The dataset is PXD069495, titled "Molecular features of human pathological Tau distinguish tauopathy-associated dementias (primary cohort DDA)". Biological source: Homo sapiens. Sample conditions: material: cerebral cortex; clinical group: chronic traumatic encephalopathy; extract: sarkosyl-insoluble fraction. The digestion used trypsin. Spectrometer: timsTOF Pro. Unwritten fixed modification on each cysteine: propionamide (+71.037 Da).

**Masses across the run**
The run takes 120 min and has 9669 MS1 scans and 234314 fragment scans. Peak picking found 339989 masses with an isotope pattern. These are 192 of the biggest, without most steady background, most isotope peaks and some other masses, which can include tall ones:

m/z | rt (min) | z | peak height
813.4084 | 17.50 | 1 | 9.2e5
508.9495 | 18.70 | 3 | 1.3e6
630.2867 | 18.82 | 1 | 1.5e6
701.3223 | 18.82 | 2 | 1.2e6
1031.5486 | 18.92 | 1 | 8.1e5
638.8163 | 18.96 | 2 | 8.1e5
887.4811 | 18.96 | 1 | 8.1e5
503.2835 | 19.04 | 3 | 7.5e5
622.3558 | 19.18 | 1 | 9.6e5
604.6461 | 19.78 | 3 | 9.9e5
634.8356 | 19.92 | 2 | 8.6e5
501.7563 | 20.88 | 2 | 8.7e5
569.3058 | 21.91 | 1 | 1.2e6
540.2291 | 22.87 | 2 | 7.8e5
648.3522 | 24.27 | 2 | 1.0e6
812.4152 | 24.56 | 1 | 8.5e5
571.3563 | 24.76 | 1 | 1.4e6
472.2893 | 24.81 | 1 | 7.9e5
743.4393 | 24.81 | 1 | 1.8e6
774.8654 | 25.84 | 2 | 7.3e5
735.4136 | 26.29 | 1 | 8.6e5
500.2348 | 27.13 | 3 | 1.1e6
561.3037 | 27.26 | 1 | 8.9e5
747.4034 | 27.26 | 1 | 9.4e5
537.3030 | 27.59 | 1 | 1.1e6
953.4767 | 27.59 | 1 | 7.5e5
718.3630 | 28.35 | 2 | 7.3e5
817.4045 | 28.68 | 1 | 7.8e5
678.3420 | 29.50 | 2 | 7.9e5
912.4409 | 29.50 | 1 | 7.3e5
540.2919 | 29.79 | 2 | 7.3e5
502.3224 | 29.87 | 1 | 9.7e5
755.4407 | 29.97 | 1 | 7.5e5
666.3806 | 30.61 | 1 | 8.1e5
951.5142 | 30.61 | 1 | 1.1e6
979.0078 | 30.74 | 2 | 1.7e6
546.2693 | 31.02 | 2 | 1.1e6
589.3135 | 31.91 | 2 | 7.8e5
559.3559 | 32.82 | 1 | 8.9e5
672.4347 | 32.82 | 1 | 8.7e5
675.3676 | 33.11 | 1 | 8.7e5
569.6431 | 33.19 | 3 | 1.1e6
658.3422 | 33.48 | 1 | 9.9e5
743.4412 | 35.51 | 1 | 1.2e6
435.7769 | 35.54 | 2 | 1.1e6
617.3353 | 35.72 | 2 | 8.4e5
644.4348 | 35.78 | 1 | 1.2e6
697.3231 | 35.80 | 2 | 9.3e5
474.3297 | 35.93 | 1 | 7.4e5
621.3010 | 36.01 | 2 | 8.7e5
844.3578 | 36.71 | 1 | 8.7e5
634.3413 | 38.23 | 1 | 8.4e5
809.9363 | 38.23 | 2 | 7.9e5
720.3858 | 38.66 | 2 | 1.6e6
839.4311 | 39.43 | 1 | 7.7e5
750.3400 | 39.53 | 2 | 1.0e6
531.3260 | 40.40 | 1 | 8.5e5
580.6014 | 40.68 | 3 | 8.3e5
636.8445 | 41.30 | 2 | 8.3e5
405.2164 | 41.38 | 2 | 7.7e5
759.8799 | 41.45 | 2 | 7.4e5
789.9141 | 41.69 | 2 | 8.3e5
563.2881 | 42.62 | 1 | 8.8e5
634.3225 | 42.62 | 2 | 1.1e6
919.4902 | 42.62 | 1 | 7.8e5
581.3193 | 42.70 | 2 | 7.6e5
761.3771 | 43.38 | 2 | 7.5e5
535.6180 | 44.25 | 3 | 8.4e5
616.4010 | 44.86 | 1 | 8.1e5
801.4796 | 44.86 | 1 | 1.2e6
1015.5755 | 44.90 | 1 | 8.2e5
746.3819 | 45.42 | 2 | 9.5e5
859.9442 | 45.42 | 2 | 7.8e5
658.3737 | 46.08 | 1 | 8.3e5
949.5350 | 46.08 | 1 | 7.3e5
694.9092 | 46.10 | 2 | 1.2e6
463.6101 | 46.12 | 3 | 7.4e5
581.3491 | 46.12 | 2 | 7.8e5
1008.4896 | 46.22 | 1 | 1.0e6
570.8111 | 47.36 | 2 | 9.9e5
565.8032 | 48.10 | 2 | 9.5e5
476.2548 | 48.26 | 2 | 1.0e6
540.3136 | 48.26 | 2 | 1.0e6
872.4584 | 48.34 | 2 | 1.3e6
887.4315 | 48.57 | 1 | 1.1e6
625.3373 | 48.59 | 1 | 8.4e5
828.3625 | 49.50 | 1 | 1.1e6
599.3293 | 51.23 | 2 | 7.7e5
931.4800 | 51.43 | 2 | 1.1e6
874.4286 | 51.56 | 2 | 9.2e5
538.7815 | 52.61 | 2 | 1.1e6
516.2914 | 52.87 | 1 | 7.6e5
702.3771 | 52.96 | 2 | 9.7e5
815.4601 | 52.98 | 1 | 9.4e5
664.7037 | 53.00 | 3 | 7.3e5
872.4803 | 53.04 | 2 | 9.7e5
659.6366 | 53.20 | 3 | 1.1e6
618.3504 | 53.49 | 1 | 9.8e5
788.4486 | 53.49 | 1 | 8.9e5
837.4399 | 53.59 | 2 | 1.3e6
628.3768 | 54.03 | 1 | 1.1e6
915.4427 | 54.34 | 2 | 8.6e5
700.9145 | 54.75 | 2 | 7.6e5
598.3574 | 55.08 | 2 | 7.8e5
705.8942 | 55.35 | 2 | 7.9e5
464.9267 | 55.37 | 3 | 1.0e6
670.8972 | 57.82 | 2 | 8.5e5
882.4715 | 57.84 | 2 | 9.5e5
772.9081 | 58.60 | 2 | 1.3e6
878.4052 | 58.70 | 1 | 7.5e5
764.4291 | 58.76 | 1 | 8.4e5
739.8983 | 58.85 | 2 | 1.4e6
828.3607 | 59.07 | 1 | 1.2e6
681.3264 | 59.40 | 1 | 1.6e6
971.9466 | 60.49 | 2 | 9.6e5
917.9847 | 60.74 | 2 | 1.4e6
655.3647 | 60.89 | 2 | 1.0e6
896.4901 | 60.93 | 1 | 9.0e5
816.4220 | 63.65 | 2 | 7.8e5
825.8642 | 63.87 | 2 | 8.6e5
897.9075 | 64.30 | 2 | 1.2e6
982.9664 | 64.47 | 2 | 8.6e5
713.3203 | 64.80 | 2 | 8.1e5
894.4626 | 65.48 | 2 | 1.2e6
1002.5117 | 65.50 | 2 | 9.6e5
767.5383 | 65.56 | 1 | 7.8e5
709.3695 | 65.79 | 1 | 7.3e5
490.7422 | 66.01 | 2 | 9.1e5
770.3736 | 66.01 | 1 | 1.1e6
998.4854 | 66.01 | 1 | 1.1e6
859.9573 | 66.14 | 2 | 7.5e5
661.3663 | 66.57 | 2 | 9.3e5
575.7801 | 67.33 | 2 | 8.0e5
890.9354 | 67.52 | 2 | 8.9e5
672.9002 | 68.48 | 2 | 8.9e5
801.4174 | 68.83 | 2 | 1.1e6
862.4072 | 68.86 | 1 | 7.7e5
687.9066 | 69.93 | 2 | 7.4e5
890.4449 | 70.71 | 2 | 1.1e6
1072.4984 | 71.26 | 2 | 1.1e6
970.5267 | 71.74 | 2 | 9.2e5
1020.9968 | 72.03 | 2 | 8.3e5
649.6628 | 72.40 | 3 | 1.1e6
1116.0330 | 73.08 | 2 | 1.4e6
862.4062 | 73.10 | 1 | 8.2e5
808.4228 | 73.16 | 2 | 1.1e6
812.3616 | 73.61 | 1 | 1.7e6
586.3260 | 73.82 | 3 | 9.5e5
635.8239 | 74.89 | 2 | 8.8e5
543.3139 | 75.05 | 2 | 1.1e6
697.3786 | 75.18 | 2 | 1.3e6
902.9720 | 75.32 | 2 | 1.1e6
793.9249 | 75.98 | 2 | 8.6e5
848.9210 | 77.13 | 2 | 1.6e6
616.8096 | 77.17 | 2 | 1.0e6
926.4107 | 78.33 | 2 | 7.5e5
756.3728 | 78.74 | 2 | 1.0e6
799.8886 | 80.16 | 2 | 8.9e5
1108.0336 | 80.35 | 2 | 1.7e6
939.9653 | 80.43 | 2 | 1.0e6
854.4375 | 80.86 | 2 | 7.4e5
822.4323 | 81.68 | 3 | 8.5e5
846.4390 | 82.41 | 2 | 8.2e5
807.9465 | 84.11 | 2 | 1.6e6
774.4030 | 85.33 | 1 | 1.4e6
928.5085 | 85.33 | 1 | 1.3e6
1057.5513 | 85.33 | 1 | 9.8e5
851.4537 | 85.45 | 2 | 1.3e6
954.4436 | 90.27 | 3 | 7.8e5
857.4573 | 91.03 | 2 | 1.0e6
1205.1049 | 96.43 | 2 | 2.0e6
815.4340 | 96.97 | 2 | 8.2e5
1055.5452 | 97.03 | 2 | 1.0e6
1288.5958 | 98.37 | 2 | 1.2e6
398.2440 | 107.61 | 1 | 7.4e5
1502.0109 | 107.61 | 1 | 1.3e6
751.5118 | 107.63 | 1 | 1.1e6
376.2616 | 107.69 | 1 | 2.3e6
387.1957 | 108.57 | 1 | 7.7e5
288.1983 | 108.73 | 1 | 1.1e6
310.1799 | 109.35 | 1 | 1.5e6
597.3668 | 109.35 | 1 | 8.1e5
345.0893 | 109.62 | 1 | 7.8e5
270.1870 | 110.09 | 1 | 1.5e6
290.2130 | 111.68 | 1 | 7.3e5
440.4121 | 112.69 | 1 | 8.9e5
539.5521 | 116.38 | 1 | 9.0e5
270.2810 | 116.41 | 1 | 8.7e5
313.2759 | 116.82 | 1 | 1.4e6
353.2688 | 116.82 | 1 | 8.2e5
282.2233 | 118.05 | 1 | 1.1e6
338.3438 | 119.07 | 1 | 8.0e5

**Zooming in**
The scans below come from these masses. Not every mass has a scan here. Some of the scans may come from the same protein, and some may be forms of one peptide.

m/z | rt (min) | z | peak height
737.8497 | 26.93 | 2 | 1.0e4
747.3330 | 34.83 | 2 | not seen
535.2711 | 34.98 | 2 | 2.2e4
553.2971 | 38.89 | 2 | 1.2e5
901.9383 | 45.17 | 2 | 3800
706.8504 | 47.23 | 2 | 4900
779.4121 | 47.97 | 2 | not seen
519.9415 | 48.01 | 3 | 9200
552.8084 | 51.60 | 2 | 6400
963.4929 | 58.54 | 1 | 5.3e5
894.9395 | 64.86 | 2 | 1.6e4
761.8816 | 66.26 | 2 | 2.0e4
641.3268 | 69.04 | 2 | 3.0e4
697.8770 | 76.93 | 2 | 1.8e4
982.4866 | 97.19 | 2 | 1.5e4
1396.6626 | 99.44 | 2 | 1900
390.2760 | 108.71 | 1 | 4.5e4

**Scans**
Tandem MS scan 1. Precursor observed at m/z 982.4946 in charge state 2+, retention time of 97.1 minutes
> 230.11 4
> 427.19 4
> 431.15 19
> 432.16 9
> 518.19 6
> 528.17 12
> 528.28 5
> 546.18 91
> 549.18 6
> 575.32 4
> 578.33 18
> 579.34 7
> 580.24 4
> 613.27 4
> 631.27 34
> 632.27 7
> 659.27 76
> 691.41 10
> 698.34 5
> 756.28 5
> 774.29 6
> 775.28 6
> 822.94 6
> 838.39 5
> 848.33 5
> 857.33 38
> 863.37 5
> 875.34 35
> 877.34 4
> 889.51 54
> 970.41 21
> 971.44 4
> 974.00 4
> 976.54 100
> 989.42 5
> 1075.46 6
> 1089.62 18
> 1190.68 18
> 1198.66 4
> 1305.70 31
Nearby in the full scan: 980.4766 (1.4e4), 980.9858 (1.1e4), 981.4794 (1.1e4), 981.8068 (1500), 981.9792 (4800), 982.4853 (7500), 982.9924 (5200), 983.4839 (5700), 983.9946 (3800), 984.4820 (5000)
Fragment matches:
431.15: b4
528.17: b5-H2O
546.18: b5
578.33: y5
631.27: a6
659.27: b6
691.41: y6
756.28: b7-H2O
774.29: b7
857.33: b8-H2O
875.34: b8
889.51: y8
970.41: b9-H2O
976.54: y9
1075.46: b10
1089.62: y10
1190.68: y11
1305.70: y12
What it could be:
#1 FN(-nh3)GEDIDTISPTLGFNIK (prob. 0.70)

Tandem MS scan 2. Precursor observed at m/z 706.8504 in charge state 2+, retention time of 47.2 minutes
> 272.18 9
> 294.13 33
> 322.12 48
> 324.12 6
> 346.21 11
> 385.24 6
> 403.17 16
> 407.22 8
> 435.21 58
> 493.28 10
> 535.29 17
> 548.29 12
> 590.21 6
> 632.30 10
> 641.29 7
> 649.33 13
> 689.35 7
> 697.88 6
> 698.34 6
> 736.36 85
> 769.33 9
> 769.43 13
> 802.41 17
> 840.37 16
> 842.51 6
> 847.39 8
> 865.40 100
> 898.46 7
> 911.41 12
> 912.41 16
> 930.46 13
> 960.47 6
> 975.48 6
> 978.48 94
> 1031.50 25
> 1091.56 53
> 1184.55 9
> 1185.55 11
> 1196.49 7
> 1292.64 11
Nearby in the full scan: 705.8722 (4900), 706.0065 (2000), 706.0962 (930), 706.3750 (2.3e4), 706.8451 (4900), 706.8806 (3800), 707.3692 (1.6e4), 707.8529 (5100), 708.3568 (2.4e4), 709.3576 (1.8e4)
Fragment matches:
294.13: a2
322.12: b2
435.21: b3
535.29: y5
548.29: b4
632.30: y6-NH3
649.33: y6
698.34: p-NH3²⁺
736.36: y7
847.39: y8-H2O
865.40: y8
960.47: y9-H2O
978.48: y9
1091.56: y10
What it could be:
#1 CFLLESNSSSVR (prob. 0.99)
Probable co-eluting peptide: LNDGNEYLFQAK (2+, m/z 706.35): y3 346.21, y4 493.28, y6 769.43, y7 898.46, y10 1184.55

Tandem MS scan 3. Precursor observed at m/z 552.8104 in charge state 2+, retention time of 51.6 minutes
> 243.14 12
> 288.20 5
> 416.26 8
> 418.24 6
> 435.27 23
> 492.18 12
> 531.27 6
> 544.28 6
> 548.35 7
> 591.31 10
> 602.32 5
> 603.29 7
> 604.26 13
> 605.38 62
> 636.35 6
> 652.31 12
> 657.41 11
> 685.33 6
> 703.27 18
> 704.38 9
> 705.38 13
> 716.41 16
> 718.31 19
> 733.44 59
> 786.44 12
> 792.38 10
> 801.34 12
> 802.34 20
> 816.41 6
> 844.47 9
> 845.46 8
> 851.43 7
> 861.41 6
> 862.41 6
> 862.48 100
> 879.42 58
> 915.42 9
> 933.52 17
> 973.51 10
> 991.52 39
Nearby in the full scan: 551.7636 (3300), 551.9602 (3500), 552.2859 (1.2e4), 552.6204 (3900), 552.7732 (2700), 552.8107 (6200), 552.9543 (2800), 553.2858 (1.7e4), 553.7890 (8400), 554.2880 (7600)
Fragment matches:
243.14: b2
288.20: y2
418.24: y3-NH3
435.27: y3
548.35: y4
605.38: y5
716.41: y6-NH3
733.44: y6
844.47: y7-H2O
845.46: y7-NH3
862.48: y7
973.51: y8-H2O
991.52: y8
What it could be:
#1 LEEQGIFLR (prob. 0.99)

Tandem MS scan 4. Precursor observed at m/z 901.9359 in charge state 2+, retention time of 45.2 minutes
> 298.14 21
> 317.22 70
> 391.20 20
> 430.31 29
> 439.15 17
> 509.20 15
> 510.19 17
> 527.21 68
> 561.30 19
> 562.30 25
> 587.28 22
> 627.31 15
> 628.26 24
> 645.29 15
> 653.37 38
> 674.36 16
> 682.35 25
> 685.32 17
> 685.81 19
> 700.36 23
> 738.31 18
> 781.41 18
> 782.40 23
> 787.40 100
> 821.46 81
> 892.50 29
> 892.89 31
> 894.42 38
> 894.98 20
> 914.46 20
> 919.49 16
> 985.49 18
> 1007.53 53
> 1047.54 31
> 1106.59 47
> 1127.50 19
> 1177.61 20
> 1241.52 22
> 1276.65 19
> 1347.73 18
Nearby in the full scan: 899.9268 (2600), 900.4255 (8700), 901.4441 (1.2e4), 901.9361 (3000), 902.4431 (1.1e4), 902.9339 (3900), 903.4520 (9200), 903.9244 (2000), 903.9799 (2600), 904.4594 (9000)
Fragment matches:
298.14: int(PEA)
317.22: y3
430.31: y4
439.15: b4-NH3
509.20: b5-H2O
510.19: b5-NH3
527.21: b5
628.26: b6
674.36: y12²⁺
738.31: b7-H2O
787.40: y14²⁺
919.49: y8
1047.54: y9
1276.65: y11
What it could be:
#1 DNPEATQQM(ox)NDLIIGK (prob. 0.99)

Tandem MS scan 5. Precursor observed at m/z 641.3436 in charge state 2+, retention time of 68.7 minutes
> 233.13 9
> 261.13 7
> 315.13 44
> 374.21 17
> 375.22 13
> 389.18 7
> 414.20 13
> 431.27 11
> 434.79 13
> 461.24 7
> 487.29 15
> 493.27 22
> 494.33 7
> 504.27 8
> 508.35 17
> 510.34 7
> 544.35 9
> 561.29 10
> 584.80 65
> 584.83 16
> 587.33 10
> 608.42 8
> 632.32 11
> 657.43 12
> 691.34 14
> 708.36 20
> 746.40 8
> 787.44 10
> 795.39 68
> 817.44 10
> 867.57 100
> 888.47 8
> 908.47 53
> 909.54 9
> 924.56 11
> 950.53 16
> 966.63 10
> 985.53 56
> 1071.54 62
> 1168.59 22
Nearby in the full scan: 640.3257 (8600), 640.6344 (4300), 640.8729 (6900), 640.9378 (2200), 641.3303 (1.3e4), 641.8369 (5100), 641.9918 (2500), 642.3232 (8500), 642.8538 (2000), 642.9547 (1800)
Fragment matches:
374.21: b3
375.22: y3
487.29: b4
504.27: y4
561.29: y5
584.80: y10²⁺
708.36: y6
795.39: y7
908.47: y8
1071.54: y9
1168.59: y10
What it could be:
#1 IPYLSFGEVEK (prob. 0.99)

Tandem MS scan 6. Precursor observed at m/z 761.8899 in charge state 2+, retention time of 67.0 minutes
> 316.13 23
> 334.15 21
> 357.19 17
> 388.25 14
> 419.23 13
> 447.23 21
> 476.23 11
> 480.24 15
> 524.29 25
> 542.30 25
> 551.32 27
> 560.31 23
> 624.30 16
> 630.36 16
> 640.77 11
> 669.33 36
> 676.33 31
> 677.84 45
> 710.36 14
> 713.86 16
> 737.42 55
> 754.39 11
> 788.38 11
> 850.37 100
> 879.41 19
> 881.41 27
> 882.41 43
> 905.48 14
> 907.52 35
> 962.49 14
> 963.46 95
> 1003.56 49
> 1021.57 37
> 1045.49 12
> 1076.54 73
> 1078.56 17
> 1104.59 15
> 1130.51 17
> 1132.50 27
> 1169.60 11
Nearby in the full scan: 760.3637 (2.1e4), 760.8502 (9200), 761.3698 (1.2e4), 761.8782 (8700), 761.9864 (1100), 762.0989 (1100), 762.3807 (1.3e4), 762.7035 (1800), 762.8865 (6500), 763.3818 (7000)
Fragment matches:
316.13: b3-H2O
334.15: b3
419.23: a4
447.23: b4
542.30: b5-H2O
560.31: b5
676.33: y6
850.37: y7
963.46: y8
1076.54: y9
1130.51: b10-H2O
What it could be:
#1 TTMILLCEDGSLR (prob. 0.90)

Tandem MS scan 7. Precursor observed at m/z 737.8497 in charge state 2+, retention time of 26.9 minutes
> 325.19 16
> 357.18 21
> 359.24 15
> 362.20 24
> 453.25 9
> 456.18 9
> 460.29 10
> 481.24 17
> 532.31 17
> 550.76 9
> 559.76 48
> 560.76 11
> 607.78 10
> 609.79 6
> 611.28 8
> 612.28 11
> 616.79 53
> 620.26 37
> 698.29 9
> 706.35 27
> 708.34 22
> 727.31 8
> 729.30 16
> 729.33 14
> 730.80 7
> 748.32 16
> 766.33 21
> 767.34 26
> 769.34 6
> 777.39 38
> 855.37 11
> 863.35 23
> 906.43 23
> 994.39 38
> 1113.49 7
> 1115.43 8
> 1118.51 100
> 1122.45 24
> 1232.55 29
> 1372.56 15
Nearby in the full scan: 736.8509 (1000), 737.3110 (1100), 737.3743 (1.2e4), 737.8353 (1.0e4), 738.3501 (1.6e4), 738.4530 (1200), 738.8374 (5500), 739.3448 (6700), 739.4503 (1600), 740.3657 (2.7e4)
Fragment matches:
357.18: b3
362.20: y3
532.31: y5
550.76: y10-H2O²⁺
559.76: y10²⁺
607.78: y11-H2O²⁺
616.79: y11²⁺
698.29: b6
706.35: y6
729.33: p-NH3²⁺
769.34: b7
777.39: y7
906.43: y8
1113.49: b10
1118.51: y10
1232.55: y11
What it could be:
#1 LENPDEACAVSQK (prob. 0.99)

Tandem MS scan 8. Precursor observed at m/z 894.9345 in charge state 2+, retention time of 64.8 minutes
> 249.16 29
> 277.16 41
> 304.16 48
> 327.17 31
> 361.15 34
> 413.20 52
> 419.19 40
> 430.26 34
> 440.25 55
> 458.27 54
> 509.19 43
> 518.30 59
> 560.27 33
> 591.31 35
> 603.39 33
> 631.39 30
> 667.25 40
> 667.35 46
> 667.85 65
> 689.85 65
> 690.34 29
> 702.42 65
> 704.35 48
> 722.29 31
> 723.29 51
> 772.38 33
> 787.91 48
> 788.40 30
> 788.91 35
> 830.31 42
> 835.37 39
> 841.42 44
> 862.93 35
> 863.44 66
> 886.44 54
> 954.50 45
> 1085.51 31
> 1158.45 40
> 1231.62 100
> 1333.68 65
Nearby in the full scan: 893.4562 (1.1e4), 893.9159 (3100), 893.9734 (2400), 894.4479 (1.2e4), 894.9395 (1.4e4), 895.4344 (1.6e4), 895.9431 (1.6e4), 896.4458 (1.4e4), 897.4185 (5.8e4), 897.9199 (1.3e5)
Fragment matches:
249.16: a2
277.16: b2
518.30: b4
631.39: b5
667.25: y5
702.42: b6
830.31: y6
1158.45: y9
What it could be:
#1 YILQLAQEYCGDCK (prob. 0.90)

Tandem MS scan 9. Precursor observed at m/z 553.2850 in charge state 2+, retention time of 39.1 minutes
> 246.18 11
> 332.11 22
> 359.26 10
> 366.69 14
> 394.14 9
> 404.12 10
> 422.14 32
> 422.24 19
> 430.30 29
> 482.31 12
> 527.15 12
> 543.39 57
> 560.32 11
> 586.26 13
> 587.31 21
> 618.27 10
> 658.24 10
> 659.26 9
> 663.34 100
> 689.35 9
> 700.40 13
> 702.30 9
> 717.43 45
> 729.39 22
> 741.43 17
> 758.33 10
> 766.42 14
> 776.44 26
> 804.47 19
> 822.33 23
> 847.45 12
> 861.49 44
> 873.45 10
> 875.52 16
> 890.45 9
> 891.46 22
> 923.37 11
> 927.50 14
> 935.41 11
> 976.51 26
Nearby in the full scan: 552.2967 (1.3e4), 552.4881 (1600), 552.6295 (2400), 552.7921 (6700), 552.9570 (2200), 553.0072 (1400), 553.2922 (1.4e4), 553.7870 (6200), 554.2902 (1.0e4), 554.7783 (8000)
Fragment matches:
246.18: y2
359.26: y3
422.24: y8-H2O²⁺
430.30: y4
543.39: y5
658.24: b6-H2O
700.40: y6-NH3
717.43: y6
804.47: y7
861.49: y8
976.51: y9
What it could be:
#1 EDGSCLALVK (prob. 0.99)

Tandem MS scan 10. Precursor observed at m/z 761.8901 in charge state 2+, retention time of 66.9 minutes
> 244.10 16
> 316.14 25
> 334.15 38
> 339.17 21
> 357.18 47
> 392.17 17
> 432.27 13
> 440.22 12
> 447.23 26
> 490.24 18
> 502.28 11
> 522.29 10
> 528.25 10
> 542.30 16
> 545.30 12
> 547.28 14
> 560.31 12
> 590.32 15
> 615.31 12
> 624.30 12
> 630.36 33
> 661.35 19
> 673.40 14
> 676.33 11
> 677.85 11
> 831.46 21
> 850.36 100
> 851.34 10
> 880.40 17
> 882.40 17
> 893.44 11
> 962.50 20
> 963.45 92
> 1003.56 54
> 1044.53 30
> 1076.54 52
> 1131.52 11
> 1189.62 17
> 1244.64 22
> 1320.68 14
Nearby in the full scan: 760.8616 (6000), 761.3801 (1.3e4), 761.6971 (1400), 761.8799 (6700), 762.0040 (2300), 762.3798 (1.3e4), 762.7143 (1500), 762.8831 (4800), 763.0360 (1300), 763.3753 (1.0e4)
The same precursor as scan 6 and at about the same time. Recurring here: scan 6's b3, b4, b5, y6, y7, y8 and y9.
Fragment matches:
316.14: b3-H2O
334.15: b3
432.27: y4
447.23: b4
542.30: b5-H2O
547.28: y5
560.31: b5
673.40: b6
676.33: y6
850.36: y7
963.45: y8
1076.54: y9
1189.62: y10
1320.68: y11
What it could be:
#1 TTMILLCEDGSLR (prob. 0.99)

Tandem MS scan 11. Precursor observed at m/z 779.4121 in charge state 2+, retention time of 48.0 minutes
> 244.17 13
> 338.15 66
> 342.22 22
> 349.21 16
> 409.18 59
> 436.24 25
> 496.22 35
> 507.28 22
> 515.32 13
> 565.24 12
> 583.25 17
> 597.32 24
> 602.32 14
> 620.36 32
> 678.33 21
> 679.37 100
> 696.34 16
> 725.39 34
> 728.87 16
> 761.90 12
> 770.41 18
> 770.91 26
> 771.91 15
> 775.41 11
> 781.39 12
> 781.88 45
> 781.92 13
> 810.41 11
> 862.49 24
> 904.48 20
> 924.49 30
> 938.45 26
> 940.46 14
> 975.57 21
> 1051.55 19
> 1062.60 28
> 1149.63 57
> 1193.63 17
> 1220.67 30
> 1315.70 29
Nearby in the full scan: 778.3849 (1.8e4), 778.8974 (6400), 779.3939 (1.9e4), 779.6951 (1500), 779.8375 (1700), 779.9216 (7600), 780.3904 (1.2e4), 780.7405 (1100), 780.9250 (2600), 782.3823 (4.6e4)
Fragment matches:
338.15: b3
349.21: y3
409.18: b4
436.24: y4
496.22: b5
507.28: y5
565.24: b6-H2O
583.25: b6
620.36: y6
678.33: b7-H2O
679.37: y13²⁺
696.34: b7
770.41: p-H2O²⁺
770.91: p-H2O²⁺+i
862.49: y8
938.45: b9
975.57: y9
1051.55: b10
1062.60: y10
1149.63: y11
1220.67: y12
What it could be:
#1 AEHASSLLELASTTK (prob. 0.99)

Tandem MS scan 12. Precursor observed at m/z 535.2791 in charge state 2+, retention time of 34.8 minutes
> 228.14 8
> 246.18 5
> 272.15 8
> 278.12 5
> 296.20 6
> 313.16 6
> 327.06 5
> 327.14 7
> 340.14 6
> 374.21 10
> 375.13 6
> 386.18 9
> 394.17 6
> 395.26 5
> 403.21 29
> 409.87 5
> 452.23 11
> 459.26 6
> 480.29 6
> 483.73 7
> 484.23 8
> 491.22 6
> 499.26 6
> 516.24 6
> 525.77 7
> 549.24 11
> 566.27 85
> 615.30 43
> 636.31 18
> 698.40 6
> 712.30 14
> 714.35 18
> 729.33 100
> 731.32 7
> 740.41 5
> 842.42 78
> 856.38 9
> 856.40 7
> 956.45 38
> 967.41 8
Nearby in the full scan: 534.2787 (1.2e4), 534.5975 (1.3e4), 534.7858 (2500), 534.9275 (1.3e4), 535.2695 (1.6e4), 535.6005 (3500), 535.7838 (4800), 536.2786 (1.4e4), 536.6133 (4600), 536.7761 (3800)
Fragment matches:
228.14: b2
386.18: y3-NH3
403.21: y3
549.24: y4-NH3
566.27: y4
712.30: y5-NH3
729.33: y5
842.42: y6
956.45: y7
What it could be:
#1 INLYYNNR (prob. 0.99)

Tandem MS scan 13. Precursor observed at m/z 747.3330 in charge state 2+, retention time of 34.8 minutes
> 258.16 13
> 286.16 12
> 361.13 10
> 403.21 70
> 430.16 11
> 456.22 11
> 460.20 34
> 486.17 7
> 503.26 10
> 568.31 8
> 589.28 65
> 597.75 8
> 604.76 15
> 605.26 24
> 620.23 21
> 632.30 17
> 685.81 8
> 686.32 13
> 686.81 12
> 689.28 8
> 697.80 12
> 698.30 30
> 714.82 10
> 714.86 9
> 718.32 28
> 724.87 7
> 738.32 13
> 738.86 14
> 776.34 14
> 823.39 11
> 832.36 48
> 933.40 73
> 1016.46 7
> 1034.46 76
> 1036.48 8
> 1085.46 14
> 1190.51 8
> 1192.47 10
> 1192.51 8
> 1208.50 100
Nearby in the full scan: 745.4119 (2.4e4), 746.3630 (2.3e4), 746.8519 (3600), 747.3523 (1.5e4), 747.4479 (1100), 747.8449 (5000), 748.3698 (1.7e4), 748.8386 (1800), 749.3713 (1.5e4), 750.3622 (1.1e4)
Fragment matches:
258.16: a2
286.16: b2
403.21: y3
430.16: int(NEGE)
460.20: b3
589.28: y5
604.76: y10²⁺
689.28: y11-NH3²⁺
697.80: y11²⁺
718.32: y6
738.32: p-H2O²⁺
776.34: b6
832.36: y7
933.40: y8
1016.46: y9-H2O
1034.46: y9
1190.51: y10-H2O
1208.50: y10
What it could be:
#1 VWCTTNEGEPMR (prob. 0.99)

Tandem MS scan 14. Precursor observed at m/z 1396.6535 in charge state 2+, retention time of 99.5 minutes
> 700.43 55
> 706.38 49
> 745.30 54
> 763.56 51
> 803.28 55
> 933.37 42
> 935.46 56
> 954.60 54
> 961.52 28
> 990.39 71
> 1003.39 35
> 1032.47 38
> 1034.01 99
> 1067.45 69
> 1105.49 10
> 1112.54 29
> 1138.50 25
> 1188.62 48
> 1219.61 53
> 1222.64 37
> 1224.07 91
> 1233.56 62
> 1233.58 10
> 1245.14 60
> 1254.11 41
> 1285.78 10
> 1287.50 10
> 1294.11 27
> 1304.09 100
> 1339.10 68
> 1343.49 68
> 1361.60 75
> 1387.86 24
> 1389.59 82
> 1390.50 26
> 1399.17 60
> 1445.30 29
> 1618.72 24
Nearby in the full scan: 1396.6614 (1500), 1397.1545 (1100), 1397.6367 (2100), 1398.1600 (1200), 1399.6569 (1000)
Fragment matches:
700.43: y6
803.28: b6-NH3
933.37: b7
1032.47: b8
1219.61: y11
What it could be:
#1 ICQDCDLVALLEDDSGMELLVNNK (prob. 0.55)

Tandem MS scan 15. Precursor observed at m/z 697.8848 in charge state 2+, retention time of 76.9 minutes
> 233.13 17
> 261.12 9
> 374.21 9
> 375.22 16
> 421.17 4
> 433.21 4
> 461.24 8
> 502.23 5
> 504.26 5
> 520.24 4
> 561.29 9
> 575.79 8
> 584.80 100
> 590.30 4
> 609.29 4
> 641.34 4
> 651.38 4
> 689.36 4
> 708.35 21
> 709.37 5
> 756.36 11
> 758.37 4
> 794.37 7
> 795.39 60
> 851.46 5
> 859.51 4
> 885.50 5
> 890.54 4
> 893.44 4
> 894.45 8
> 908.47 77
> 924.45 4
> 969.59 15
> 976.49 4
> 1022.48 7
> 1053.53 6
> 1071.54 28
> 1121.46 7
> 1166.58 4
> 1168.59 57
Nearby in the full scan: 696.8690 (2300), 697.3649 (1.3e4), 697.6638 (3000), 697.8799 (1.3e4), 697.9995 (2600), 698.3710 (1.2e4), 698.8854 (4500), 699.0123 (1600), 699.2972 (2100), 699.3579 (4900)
Against scan 5, the neutral mass is about 113.08 Da heavier. Recurring here: scan 5's y4, y5, y6, y7, y8, y9, y10 and y10²⁺.
Fragment matches:
233.13: int(PY-CO)
261.12: int(PY)
421.17: int(SFGE)
433.21: int(FGEV)
461.24: int(PYLS)
504.26: y4
561.29: y5
575.79: y10-H2O²⁺
584.80: y10²⁺
641.34: y11²⁺
689.36: p-NH3²⁺
708.35: y6
795.39: y7
908.47: y8
1053.53: y9-H2O
1071.54: y9
1168.59: y10
What it could be:
#1 IIPYLSFGEVEK (prob. 0.99)

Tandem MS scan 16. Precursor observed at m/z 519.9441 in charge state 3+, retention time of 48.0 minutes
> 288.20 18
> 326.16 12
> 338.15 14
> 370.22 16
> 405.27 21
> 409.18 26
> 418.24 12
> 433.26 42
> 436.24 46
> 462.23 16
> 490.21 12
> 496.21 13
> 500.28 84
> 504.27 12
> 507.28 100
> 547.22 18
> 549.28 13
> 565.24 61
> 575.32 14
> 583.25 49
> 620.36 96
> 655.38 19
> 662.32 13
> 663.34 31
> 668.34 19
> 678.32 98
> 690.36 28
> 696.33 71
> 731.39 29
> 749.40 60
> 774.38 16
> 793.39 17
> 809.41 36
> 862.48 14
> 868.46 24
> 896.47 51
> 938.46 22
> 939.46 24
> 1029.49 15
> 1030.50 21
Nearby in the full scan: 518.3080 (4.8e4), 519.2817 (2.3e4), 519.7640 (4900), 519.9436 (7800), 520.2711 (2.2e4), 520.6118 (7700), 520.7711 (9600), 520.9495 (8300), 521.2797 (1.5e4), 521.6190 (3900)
Same neutral mass as scan 11, at another charge and at about the same time. Shared peaks include scan 11's b5, b6, b7, b9, y4, y5, y6 and y8.
Fragment matches:
338.15: b3
409.18: b4
436.24: y4
496.21: b5
507.28: y5
565.24: b6-H2O
575.32: y11²⁺
583.25: b6
620.36: y6
668.34: a7
678.32: b7-H2O
696.33: b7
731.39: y7-H2O
749.40: y7
809.41: b8
862.48: y8
938.46: b9
939.46: b9+i
What it could be:
#1 AEHASSLLELASTTK (prob. 0.99)

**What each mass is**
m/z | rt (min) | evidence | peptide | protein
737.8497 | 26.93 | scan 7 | LENPDEACAVSQK | UBR4
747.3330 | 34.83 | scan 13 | VWCTTNEGEPMR | UBR4
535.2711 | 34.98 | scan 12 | INLYYNNR | UBR4
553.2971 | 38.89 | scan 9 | EDGSCLALVK | UBR4
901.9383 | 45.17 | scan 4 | DNPEATQQM(ox)NDLIIGK | UBR4
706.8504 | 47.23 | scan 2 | CFLLESNSSSVR | UBR4
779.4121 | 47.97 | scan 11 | AEHASSLLELASTTK | UBR4
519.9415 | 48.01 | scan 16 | AEHASSLLELASTTK | UBR4
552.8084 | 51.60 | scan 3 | LEEQGIFLR | UBR4
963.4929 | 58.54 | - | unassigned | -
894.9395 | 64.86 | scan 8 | YILQLAQEYCGDCK | UBR4
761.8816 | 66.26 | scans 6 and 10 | TTMILLCEDGSLR | UBR4
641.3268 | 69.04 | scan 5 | IPYLSFGEVEK | UBR4
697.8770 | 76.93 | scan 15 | IIPYLSFGEVEK | UBR4
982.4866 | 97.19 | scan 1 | FN(-nh3)GEDIDTISPTLGFNIK (uncertain) | ARL2, if the peptide is right
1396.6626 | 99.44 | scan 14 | ICQDCDLVALLEDDSGMELLVNNK (uncertain) | UBR4, if the peptide is right
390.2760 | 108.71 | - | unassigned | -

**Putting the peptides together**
- Scans 2, 3, 4, 5, 6, 7, 8, 9, 10, 11, 12, 13, 15 and 16: 12 peptides of E3 ubiquitin-protein ligase UBR4 (UBR4, Q5T4S7). These scans cover residues 115-127, 1065-1079, 1720-1729, 2228-2240, 3244-3252, 3414-3425, 3590-3597, 3795-3808, 3935-3950, 4428-4439 and 4619-4630 of its 5183 residues. Scan 14 may belong here too.